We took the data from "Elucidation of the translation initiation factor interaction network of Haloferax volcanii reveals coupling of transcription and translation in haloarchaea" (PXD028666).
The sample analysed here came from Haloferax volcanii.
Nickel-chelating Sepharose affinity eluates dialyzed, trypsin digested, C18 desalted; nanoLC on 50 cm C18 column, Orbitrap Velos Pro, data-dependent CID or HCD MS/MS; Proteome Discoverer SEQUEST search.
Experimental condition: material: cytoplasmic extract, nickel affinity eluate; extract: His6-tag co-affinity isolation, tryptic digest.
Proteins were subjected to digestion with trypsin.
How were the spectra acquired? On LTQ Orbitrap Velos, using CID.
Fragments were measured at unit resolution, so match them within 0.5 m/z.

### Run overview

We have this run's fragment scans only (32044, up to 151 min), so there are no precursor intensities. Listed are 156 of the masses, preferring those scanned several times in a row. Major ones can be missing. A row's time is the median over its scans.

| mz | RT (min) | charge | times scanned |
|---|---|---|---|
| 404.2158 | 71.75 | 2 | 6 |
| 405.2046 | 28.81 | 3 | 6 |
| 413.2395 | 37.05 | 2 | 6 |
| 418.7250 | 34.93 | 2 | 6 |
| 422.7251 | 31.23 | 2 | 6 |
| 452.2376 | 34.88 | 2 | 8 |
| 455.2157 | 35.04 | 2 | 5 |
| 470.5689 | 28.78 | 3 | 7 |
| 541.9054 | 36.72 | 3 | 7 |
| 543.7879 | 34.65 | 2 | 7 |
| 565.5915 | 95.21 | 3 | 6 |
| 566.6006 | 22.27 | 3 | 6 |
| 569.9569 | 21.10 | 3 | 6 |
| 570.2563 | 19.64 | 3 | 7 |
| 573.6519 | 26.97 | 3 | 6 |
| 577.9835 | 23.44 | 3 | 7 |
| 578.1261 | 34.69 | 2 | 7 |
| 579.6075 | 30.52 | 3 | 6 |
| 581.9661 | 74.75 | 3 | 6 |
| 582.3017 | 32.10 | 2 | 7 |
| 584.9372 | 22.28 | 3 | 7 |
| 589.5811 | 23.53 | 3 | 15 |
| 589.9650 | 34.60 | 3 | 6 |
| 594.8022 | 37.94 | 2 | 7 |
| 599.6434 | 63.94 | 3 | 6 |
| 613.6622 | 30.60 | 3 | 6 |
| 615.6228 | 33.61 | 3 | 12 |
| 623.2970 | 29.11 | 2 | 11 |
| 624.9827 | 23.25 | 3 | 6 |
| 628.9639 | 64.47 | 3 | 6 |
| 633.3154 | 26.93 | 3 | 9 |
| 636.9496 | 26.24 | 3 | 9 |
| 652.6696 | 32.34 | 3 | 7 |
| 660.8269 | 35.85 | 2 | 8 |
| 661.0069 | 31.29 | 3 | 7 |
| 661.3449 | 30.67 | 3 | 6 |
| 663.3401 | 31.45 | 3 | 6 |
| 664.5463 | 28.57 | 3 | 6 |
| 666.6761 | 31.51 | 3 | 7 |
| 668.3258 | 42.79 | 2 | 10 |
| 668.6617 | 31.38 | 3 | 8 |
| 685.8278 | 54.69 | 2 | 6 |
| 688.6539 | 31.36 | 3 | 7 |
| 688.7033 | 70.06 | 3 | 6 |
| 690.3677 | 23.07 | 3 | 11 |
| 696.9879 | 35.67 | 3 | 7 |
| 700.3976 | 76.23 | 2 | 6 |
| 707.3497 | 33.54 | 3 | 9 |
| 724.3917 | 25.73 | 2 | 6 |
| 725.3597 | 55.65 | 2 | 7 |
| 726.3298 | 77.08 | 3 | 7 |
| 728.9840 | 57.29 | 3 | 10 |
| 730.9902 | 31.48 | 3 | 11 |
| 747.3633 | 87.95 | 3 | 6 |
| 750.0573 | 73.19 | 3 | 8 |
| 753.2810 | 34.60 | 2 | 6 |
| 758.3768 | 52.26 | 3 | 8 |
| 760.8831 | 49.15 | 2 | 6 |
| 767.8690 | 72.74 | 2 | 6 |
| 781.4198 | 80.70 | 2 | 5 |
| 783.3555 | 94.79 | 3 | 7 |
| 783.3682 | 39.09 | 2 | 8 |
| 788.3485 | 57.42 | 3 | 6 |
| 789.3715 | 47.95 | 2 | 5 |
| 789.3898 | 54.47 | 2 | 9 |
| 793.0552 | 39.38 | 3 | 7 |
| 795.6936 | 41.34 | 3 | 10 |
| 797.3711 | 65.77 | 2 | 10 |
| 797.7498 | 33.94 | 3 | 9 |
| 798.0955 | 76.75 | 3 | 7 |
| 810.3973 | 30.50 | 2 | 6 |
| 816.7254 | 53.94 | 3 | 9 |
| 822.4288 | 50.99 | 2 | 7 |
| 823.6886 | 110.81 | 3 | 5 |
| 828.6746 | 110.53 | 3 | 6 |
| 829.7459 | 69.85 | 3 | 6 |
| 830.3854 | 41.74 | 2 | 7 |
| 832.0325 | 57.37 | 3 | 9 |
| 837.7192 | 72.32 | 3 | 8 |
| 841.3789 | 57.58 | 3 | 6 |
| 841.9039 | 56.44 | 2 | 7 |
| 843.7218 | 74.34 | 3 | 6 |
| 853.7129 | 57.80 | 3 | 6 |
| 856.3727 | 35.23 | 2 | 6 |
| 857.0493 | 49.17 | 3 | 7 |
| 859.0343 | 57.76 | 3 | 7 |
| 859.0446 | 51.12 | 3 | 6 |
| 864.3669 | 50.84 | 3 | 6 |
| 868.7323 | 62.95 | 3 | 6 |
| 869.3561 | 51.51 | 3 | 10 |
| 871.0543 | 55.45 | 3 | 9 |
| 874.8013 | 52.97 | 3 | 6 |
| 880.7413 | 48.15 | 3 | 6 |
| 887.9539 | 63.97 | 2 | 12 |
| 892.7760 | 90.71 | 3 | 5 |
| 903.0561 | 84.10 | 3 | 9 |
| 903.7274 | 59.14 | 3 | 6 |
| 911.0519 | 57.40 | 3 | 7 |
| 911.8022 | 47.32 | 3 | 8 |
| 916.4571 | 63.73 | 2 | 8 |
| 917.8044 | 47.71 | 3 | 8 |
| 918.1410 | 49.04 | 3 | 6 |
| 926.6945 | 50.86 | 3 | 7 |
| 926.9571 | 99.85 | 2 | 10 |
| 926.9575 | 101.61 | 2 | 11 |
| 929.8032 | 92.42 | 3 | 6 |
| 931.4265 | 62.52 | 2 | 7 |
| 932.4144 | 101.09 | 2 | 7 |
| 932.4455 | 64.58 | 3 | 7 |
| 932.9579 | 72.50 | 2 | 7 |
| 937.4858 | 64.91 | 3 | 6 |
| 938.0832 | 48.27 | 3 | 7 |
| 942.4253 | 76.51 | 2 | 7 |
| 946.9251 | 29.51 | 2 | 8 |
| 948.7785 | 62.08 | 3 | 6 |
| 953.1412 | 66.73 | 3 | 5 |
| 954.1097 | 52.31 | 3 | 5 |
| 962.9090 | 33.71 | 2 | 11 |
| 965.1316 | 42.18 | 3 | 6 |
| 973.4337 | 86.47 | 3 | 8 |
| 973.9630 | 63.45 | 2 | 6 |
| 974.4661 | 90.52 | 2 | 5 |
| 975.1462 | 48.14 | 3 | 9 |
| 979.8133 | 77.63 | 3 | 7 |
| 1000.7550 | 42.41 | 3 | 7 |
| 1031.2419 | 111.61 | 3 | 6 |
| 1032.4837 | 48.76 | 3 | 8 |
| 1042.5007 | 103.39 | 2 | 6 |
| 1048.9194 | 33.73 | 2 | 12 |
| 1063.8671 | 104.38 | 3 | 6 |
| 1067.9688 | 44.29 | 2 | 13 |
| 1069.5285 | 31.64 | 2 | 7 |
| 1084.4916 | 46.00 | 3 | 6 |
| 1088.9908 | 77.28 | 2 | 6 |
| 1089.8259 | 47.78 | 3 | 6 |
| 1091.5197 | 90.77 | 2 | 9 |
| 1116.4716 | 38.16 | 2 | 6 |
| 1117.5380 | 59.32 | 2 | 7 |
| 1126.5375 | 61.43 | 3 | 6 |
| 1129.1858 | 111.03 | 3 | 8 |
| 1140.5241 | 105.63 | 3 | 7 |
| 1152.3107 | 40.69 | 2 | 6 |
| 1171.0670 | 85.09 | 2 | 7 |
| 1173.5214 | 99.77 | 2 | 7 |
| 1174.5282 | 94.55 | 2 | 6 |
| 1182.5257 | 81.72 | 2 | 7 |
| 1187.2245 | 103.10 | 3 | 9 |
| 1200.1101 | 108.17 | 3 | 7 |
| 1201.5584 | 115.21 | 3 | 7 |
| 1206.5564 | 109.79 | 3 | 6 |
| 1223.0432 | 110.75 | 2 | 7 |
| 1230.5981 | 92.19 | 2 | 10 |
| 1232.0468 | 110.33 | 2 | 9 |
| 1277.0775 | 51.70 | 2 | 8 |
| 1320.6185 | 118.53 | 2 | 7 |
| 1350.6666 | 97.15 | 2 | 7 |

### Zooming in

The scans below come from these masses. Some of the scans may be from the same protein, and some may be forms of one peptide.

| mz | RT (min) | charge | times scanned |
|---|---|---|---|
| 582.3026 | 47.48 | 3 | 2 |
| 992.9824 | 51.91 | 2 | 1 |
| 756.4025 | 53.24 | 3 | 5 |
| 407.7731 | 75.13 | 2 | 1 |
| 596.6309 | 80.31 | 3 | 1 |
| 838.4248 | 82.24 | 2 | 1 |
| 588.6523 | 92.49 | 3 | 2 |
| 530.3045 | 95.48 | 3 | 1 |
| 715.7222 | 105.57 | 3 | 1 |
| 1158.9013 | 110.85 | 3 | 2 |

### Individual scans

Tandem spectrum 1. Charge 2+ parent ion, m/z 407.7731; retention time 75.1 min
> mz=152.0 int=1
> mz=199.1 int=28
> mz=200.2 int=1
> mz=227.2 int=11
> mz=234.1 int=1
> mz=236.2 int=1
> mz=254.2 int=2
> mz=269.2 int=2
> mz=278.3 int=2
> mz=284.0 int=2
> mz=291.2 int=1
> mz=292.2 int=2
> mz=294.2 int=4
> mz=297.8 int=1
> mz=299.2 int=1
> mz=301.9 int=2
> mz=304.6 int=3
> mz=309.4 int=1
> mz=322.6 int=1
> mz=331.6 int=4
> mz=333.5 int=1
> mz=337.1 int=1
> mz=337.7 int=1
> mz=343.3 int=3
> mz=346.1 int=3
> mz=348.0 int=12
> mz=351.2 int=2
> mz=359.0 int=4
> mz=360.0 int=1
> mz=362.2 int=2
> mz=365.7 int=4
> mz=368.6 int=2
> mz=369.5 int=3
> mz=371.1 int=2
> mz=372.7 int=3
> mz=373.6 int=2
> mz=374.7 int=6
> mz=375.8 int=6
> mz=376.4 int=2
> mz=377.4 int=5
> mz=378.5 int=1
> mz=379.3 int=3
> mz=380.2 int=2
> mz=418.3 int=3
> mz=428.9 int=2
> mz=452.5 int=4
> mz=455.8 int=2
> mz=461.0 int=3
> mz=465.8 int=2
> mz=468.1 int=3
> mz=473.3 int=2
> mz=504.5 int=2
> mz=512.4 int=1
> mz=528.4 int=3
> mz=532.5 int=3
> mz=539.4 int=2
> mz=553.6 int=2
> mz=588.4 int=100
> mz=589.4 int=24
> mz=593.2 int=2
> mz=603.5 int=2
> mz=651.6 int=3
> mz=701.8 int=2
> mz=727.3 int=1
Putative peptide: LIGIGTLK
Estimated probability: 85%
Fragment assignments: 199.1 a2 | 227.2 b2 | 343.3 y3-H2O | 379.3 b4-H2O | 418.3 y4 | 588.4 y6 | 589.4 y6 iso1

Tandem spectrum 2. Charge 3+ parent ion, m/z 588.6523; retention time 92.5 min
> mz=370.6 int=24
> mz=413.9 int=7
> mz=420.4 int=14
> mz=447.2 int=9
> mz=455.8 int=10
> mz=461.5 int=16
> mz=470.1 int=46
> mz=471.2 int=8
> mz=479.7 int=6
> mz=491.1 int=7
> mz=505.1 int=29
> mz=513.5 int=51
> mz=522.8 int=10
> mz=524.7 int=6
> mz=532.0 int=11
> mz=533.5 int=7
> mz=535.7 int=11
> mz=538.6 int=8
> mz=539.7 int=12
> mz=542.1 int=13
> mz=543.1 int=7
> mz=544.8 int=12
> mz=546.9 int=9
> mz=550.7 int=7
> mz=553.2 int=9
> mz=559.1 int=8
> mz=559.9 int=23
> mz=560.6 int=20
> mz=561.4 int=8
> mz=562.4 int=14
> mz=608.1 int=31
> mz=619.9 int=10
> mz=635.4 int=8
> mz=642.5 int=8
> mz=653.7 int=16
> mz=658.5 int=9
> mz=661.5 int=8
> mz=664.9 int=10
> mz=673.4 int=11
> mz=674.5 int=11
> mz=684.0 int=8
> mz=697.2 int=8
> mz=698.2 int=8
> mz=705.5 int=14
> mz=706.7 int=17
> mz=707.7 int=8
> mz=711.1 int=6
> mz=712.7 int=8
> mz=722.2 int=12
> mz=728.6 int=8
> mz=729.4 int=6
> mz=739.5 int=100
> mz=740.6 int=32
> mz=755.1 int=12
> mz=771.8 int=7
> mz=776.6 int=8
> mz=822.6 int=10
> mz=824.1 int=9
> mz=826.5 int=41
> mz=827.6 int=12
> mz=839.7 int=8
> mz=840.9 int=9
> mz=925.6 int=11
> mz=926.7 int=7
Putative peptide: NLRLEVNVSPYGFGAK
Estimated probability: 90%
Fragment assignments: 413.9 y8 2+ | 420.4 b7 2+ | 470.1 b8 2+ | 513.5 b9 2+ | 739.5 y7 | 740.6 y7 iso1 | 826.5 y8 | 827.6 y8 iso1 | 925.6 y9 | 926.7 y9 iso1

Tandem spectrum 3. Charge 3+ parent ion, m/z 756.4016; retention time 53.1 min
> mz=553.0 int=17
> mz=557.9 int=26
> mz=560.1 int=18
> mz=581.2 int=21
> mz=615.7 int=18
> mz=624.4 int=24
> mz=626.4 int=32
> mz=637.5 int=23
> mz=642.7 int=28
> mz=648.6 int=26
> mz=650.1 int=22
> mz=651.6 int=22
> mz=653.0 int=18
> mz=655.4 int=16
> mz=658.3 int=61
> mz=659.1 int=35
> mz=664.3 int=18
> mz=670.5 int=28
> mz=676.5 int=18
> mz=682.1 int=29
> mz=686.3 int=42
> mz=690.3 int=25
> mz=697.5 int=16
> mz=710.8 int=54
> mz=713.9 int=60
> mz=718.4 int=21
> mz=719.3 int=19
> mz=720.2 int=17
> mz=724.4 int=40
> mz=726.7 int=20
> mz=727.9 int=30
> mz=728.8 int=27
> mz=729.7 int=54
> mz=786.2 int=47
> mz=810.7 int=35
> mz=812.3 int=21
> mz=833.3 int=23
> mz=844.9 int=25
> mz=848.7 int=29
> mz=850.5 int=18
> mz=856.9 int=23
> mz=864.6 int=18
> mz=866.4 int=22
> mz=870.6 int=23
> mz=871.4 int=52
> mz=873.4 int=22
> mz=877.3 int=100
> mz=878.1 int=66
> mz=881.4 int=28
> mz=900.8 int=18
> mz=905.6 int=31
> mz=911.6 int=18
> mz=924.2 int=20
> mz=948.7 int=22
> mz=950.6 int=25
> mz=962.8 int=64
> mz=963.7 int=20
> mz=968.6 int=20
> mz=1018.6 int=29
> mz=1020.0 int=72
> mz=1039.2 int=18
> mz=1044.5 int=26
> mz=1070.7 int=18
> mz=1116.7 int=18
Putative peptide: TKNPQQPEVNIGLVGHVDHGK
Estimated probability: 90%
Fragment assignments: 697.5 b6 | 710.8 b13 2+ | 786.2 y15 2+ | 856.9 b16 2+ | 962.8 y18 2+ | 1018.6 y10 | 1020.0 y19 2+

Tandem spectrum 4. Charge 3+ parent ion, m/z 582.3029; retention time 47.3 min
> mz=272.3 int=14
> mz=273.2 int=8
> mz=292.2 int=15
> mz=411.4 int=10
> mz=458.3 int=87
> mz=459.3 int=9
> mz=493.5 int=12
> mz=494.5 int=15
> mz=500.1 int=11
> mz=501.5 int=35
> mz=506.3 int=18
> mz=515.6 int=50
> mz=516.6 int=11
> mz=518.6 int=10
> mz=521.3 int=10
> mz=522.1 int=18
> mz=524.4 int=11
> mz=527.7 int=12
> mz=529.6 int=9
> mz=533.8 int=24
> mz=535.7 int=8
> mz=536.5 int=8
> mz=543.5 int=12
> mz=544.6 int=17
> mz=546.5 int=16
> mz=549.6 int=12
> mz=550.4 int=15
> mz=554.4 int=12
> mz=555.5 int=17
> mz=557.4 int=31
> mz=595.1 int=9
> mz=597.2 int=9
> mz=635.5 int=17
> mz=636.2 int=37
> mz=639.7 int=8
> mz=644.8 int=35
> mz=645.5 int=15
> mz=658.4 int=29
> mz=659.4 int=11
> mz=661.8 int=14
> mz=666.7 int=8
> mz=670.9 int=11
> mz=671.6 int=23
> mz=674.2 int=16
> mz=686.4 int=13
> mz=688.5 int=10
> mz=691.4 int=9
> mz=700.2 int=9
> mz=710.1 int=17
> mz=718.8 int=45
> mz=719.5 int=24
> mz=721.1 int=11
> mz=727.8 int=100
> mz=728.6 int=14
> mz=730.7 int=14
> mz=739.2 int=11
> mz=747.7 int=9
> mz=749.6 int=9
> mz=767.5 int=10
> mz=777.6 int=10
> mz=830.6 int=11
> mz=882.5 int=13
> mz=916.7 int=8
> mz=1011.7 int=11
Putative peptide: YQLGREPAATTVGEPR
Estimated probability: 99%
Fragment assignments: 272.3 y2 | 292.2 b2 | 458.3 y4 | 459.3 y4 iso1 | 500.1 y10 2+ | 544.6 b10 2+ | 557.4 y5 | 595.1 b11 2+ | 644.8 b12 2+ | 658.4 y6 | 659.4 y6 iso1 | 670.9 y13 2+ | 727.8 y14 2+ | 830.6 y8

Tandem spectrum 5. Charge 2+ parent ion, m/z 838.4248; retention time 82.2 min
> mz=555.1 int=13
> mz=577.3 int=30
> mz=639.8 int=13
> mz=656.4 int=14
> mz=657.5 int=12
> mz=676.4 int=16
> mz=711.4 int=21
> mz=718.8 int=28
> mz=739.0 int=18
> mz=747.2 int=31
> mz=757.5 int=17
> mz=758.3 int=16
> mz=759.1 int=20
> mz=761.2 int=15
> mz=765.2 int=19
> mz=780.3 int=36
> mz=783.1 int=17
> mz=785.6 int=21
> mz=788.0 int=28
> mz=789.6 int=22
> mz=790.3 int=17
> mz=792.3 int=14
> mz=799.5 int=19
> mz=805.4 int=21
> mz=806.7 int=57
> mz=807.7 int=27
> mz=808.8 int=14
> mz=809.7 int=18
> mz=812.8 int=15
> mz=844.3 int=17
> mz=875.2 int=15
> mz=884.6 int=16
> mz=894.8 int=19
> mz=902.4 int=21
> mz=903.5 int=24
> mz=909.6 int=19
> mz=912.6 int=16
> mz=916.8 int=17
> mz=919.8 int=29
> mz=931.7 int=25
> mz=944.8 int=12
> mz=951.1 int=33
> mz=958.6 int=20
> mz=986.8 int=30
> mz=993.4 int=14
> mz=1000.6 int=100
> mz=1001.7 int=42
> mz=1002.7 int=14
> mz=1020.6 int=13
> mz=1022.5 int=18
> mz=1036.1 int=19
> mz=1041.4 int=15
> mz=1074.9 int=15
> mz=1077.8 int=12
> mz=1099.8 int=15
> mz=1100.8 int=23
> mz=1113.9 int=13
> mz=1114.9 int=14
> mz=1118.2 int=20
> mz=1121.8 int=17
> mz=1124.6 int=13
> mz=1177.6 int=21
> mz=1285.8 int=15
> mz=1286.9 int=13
Putative peptide: VYQWVGGETPEAIAR
Estimated probability: 90%
Fragment assignments: 577.3 b4 | 656.4 y6 | 676.4 b5 | 757.5 y7 | 902.4 b8-NH3 | 1000.6 y10 | 1001.7 y10 iso1 | 1020.6 b9 | 1099.8 y11 | 1285.8 y12 | 1286.9 y12 iso1

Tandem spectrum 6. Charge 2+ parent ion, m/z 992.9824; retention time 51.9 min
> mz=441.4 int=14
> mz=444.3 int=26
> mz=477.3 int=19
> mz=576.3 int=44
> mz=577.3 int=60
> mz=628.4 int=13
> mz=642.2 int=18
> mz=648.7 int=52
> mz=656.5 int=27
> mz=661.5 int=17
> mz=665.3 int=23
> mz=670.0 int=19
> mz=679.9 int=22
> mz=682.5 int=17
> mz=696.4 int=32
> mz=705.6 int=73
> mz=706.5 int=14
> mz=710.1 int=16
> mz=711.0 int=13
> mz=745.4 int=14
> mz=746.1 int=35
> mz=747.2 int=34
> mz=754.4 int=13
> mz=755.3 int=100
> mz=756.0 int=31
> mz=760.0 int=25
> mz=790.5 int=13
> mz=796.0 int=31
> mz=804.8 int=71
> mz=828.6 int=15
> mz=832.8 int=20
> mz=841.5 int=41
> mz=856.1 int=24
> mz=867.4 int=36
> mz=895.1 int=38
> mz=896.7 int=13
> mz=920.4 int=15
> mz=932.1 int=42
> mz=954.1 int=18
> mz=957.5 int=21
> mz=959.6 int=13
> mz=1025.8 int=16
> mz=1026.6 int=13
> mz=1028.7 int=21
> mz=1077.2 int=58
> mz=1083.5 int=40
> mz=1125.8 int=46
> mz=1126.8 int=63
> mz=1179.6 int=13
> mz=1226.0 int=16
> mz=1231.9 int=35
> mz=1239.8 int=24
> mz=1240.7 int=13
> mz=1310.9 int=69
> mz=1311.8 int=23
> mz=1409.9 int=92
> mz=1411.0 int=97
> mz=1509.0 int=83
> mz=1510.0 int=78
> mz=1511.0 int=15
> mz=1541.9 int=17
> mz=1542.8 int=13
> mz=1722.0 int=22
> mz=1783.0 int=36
Putative peptide: VTSRPGQDGQVNAVVVDDE
Estimated probability: 99%
Fragment assignments: 444.3 b4 | 477.3 y4 | 576.3 y5 | 705.6 b14 2+ | 755.3 b15 2+ | 804.8 b16 2+ | 841.5 b8 | 959.6 y9 | 1125.8 b11 | 1239.8 b12 | 1240.7 b12 iso1 | 1310.9 b13 | 1311.8 b13 iso1 | 1409.9 b14 | 1411.0 b14 iso1 | 1509.0 b15 | 1510.0 b15 iso1 | 1541.9 y15 | 1542.8 y15 iso1

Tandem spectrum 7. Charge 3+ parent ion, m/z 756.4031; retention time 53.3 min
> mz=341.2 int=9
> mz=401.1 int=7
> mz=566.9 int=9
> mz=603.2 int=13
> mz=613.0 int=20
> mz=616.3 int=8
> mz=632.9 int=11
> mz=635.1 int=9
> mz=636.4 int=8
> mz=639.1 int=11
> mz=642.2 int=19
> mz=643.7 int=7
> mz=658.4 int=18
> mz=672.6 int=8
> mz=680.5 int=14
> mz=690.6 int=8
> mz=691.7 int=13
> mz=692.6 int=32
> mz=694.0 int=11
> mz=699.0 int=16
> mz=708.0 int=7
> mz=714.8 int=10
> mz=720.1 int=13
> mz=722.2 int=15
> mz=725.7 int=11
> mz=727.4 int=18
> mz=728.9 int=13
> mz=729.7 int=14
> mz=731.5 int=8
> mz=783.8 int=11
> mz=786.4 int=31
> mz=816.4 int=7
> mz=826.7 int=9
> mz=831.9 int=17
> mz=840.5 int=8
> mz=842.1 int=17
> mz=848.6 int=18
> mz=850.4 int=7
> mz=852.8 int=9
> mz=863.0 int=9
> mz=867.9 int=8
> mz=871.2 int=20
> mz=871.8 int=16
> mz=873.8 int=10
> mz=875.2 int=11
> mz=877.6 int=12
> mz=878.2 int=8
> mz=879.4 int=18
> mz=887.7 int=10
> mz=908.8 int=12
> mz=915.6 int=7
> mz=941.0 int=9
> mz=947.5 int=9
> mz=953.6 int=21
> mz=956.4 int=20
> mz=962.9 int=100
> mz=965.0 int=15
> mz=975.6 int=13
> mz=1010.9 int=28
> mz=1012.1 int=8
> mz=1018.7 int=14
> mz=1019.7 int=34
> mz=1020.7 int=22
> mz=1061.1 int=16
Same precursor as scan 3 and at about the same time. Recurring here: scan 3's y10, y15 2+, y18 2+ and y19 2+.
Putative peptide: TKNPQQPEVNIGLVGHVDHGK
Estimated probability: 98%
Fragment assignments: 341.2 y3 | 680.5 b6-NH3 or y19 3+ | 692.6 y6 | 708.0 b20 3+ | 731.5 y7-H2O | 786.4 y15 2+ | 848.6 y8 | 850.4 y16 2+ | 962.9 y18 2+ | 1018.7 y10 | 1019.7 y19 2+ | 1061.1 b20 2+

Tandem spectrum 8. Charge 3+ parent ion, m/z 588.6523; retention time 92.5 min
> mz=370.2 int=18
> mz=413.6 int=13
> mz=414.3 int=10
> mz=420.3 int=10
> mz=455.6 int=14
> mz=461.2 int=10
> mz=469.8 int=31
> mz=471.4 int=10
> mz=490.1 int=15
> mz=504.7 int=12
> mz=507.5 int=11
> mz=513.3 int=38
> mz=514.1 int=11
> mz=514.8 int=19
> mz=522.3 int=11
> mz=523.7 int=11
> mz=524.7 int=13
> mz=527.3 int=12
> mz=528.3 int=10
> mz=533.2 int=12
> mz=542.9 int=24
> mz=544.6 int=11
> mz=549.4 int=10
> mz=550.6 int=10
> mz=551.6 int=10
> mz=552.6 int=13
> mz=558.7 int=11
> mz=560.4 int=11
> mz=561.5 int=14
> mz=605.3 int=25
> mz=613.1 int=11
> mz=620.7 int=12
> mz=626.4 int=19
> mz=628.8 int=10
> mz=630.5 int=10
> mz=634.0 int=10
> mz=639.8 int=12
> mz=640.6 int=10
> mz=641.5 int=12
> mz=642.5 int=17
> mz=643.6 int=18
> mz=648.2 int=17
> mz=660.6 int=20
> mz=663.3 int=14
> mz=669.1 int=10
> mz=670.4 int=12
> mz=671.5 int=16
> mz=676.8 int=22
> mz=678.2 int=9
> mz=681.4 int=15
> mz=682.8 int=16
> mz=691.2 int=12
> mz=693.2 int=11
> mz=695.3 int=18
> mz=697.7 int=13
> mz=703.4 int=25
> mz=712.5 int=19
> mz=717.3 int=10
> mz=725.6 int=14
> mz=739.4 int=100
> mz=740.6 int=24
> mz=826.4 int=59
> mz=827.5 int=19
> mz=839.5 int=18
The same precursor as scan 2 and at about the same time. Recurring here: that scan's b8 2+, y7 and y8.
Putative peptide: NLRLEVNVSPYGFGAK
Estimated probability: 99%
Fragment assignments: 469.8 b8 2+ | 513.3 b9 2+ or y14 3+ | 626.4 b5 | 642.5 y6 | 643.6 b11 2+ | 725.6 b6 | 739.4 y7 | 826.4 y8 | 827.5 y8 iso1 | 839.5 b7

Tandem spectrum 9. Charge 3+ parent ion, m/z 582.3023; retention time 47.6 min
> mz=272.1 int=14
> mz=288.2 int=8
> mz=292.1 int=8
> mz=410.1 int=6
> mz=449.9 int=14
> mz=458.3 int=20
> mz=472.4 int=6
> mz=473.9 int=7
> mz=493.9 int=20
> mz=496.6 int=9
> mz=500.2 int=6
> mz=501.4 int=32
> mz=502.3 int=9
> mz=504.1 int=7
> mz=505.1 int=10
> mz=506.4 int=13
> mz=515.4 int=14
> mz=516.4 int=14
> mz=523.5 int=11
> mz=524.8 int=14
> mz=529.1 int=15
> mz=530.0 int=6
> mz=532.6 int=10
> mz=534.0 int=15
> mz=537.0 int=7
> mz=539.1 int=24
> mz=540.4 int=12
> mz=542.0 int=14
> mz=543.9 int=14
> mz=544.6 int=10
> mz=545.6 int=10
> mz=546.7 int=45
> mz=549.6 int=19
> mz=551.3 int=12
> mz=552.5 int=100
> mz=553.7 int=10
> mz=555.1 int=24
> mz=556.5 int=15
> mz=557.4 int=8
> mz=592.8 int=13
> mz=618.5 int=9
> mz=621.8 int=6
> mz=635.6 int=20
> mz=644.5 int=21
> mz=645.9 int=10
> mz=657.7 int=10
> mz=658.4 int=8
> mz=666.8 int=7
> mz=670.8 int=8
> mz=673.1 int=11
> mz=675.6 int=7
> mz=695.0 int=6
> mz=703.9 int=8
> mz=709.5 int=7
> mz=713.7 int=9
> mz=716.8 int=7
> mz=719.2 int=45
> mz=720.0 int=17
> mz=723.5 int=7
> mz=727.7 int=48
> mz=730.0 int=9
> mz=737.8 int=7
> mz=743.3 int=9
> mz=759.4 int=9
Same precursor as scan 4 and at about the same time. The peaks in common include that scan's b2, b12 2+, y2, y6, y13 2+ and y14 2+.
Putative peptide: YQLGREPAATTVGEPR
Estimated probability: 99%
Fragment assignments: 272.1 y2 | 292.1 b2 | 458.3 y4 or b8 2+ | 493.9 b9 2+ | 644.5 b12 2+ | 658.4 y6 | 670.8 y13 2+ | 673.1 b13 2+ | 727.7 y14 2+ | 759.4 y7

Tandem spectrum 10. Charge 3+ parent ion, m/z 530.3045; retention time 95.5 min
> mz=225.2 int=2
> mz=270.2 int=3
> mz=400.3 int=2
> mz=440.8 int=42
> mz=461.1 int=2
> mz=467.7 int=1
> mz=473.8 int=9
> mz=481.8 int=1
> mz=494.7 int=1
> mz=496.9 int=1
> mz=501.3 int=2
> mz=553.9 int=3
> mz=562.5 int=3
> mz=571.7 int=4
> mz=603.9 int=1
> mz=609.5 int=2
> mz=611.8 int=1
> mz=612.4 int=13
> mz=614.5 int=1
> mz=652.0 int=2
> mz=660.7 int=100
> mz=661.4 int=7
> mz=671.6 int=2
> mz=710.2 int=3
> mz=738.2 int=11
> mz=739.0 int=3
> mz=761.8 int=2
Putative peptide: LGVPVMAHLGLTPQR
Estimated probability: 99%
Fragment assignments: 270.2 b3 | 400.3 y3 | 440.8 y12 3+ | 473.8 y13 3+ | 562.5 y10 2+ | 660.7 y12 2+ | 710.2 y13 2+ | 738.2 y14 2+

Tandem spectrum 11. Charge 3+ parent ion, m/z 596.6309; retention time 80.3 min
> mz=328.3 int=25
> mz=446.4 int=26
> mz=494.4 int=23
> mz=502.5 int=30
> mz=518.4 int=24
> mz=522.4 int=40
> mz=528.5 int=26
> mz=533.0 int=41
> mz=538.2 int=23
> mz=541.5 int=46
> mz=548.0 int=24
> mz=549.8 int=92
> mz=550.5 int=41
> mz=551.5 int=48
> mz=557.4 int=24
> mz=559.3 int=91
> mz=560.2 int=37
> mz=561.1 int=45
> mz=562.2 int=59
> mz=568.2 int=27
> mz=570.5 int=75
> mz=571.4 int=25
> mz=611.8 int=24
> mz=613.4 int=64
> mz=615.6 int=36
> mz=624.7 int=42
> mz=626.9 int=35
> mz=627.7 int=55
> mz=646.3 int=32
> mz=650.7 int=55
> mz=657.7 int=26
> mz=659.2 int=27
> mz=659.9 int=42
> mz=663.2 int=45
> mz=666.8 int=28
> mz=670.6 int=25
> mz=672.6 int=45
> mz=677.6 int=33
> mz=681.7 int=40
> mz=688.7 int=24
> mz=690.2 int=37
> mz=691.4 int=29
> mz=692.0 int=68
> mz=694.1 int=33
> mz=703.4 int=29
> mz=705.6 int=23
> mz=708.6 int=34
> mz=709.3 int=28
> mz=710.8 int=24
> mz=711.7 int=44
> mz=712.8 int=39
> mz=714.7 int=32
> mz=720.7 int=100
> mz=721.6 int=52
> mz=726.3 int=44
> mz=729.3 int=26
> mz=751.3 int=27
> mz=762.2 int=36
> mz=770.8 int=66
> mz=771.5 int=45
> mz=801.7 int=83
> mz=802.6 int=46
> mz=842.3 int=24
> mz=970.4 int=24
Putative peptide: QGTDRDDAQEILDLAK
Estimated probability: 85%
Fragment assignments: 446.4 y4 | 494.4 b9 2+ | 615.6 b11 2+ | 672.6 y6 | 694.1 y12 2+ | 729.3 b13 2+ | 801.7 y7 | 802.6 y7 iso1

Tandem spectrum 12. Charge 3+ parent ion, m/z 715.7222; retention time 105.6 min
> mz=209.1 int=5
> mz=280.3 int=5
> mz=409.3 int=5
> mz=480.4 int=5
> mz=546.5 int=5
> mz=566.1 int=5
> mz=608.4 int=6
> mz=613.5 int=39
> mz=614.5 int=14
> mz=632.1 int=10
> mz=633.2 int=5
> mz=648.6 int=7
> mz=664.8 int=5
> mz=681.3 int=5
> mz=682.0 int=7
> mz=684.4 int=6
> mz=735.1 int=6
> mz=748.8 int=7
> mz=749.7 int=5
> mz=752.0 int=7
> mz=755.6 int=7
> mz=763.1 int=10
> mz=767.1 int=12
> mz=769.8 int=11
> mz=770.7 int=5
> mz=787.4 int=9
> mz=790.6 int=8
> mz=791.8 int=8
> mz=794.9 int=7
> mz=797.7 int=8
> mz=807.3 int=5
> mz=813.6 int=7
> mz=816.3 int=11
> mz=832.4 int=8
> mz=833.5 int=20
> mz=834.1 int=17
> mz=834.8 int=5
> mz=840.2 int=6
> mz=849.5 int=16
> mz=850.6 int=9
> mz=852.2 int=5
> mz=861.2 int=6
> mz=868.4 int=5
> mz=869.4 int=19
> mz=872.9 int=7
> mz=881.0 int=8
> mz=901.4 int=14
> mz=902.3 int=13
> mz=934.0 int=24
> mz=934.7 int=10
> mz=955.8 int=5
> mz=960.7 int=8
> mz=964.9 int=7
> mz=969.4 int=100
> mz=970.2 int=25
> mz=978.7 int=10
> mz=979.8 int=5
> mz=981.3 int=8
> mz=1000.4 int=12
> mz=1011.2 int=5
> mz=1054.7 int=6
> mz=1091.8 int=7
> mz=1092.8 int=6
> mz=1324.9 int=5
Putative peptide: AHAEAGAFSLVLEHVPANLAK
Estimated probability: 99%
Fragment assignments: 209.1 b2 | 280.3 b3 | 409.3 b4 | 480.4 b5 | 546.5 y10 2+ | 608.4 b7 | 613.5 y6 | 614.5 y6 iso1 | 755.6 b8 | 767.1 b15 2+ | 769.8 y14 2+ | 833.5 y16 2+ | 849.5 y8 | 850.6 y8 iso1 | 869.4 y17 2+ | 934.0 y18 2+ | 964.9 b19 2+ | 969.4 y19 2+ | 978.7 y9 | 979.8 y9 iso1 | 1000.4 b20 2+ | 1054.7 b11 | 1091.8 y10 | 1092.8 y10 iso1

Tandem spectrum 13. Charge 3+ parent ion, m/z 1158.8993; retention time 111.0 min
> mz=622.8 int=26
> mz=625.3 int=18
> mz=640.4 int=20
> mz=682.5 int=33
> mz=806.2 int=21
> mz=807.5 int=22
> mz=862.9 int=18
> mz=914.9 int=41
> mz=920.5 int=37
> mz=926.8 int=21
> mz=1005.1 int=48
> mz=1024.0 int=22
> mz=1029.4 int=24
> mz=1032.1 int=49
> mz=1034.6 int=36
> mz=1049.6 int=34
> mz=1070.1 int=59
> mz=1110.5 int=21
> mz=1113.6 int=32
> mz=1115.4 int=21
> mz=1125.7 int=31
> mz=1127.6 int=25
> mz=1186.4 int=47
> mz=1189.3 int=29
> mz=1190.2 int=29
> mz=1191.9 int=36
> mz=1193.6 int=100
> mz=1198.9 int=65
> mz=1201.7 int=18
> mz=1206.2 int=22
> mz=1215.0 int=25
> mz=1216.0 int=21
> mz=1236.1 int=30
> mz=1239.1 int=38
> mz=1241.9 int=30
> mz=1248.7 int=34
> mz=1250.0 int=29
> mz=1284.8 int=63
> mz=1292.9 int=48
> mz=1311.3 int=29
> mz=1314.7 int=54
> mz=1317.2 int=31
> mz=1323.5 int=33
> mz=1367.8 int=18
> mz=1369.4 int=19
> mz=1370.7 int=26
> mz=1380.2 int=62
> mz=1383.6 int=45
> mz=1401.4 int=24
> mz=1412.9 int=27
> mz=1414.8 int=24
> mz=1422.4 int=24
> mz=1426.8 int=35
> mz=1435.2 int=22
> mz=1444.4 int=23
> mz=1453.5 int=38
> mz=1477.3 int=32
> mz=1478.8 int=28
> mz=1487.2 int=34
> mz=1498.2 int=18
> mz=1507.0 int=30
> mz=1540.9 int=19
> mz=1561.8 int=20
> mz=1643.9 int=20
Putative peptide: ALSTNVAQVADGADVTQADIEGVVDNPSNVNYAR at M+1
Estimated probability: 55%
Fragment assignments: 640.4 b7-NH3 | 914.9 b19 2+ | 920.5 y8 | 1034.6 y9 | 1110.5 b12-NH3 | 1113.6 b23 2+ | 1127.6 b12 | 1248.7 y11 | 1317.2 b27-H2O 2+ | 1412.9 b15 | 1426.8 b29 2+

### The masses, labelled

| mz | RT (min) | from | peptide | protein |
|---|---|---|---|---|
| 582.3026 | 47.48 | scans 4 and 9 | YQLGREPAATTVGEPR | rps8e |
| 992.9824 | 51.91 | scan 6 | VTSRPGQDGQVNAVVVDDE | rps8e |
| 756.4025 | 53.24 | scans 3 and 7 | TKNPQQPEVNIGLVGHVDHGK | eif2g |
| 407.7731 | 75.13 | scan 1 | LIGIGTLK | eif2g |
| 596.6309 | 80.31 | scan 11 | QGTDRDDAQEILDLAK | panB |
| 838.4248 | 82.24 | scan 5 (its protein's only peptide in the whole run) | VYQWVGGETPEAIAR | Galactonate dehydratase (A0A384K9P1) (rests on one peptide) |
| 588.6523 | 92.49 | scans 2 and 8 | NLRLEVNVSPYGFGAK | cmi2 |
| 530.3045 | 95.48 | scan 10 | LGVPVMAHLGLTPQR | panB |
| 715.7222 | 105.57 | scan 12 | AHAEAGAFSLVLEHVPANLAK | panB |
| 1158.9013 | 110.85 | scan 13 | ALSTNVAQVADGADVTQADIEGVVDNPSNVNYAR at M+1 (uncertain) | rps8e, if the peptide is right |

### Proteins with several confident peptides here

- Scans 1, 3 and 7: 2 peptides of Translation initiation factor 2 subunit gamma (eif2g, A0A6C0UWI7). These scans cover residues 3-23 and 404-411 of its 411 residues.
- Scans 4, 6 and 9: 2 peptides of Small ribosomal subunit protein eS8 (rps8e, A0A558GDU6). These scans cover residues 25-40 and 107-125 of its 125 residues. Scan 13 may belong here too.
- Scans 10, 11 and 12: 3 peptides of 3-methyl-2-oxobutanoate hydroxymethyltransferase (panB, A0A8T5CJI1). These scans cover residues 128-142 and 151-187 of its 269 residues.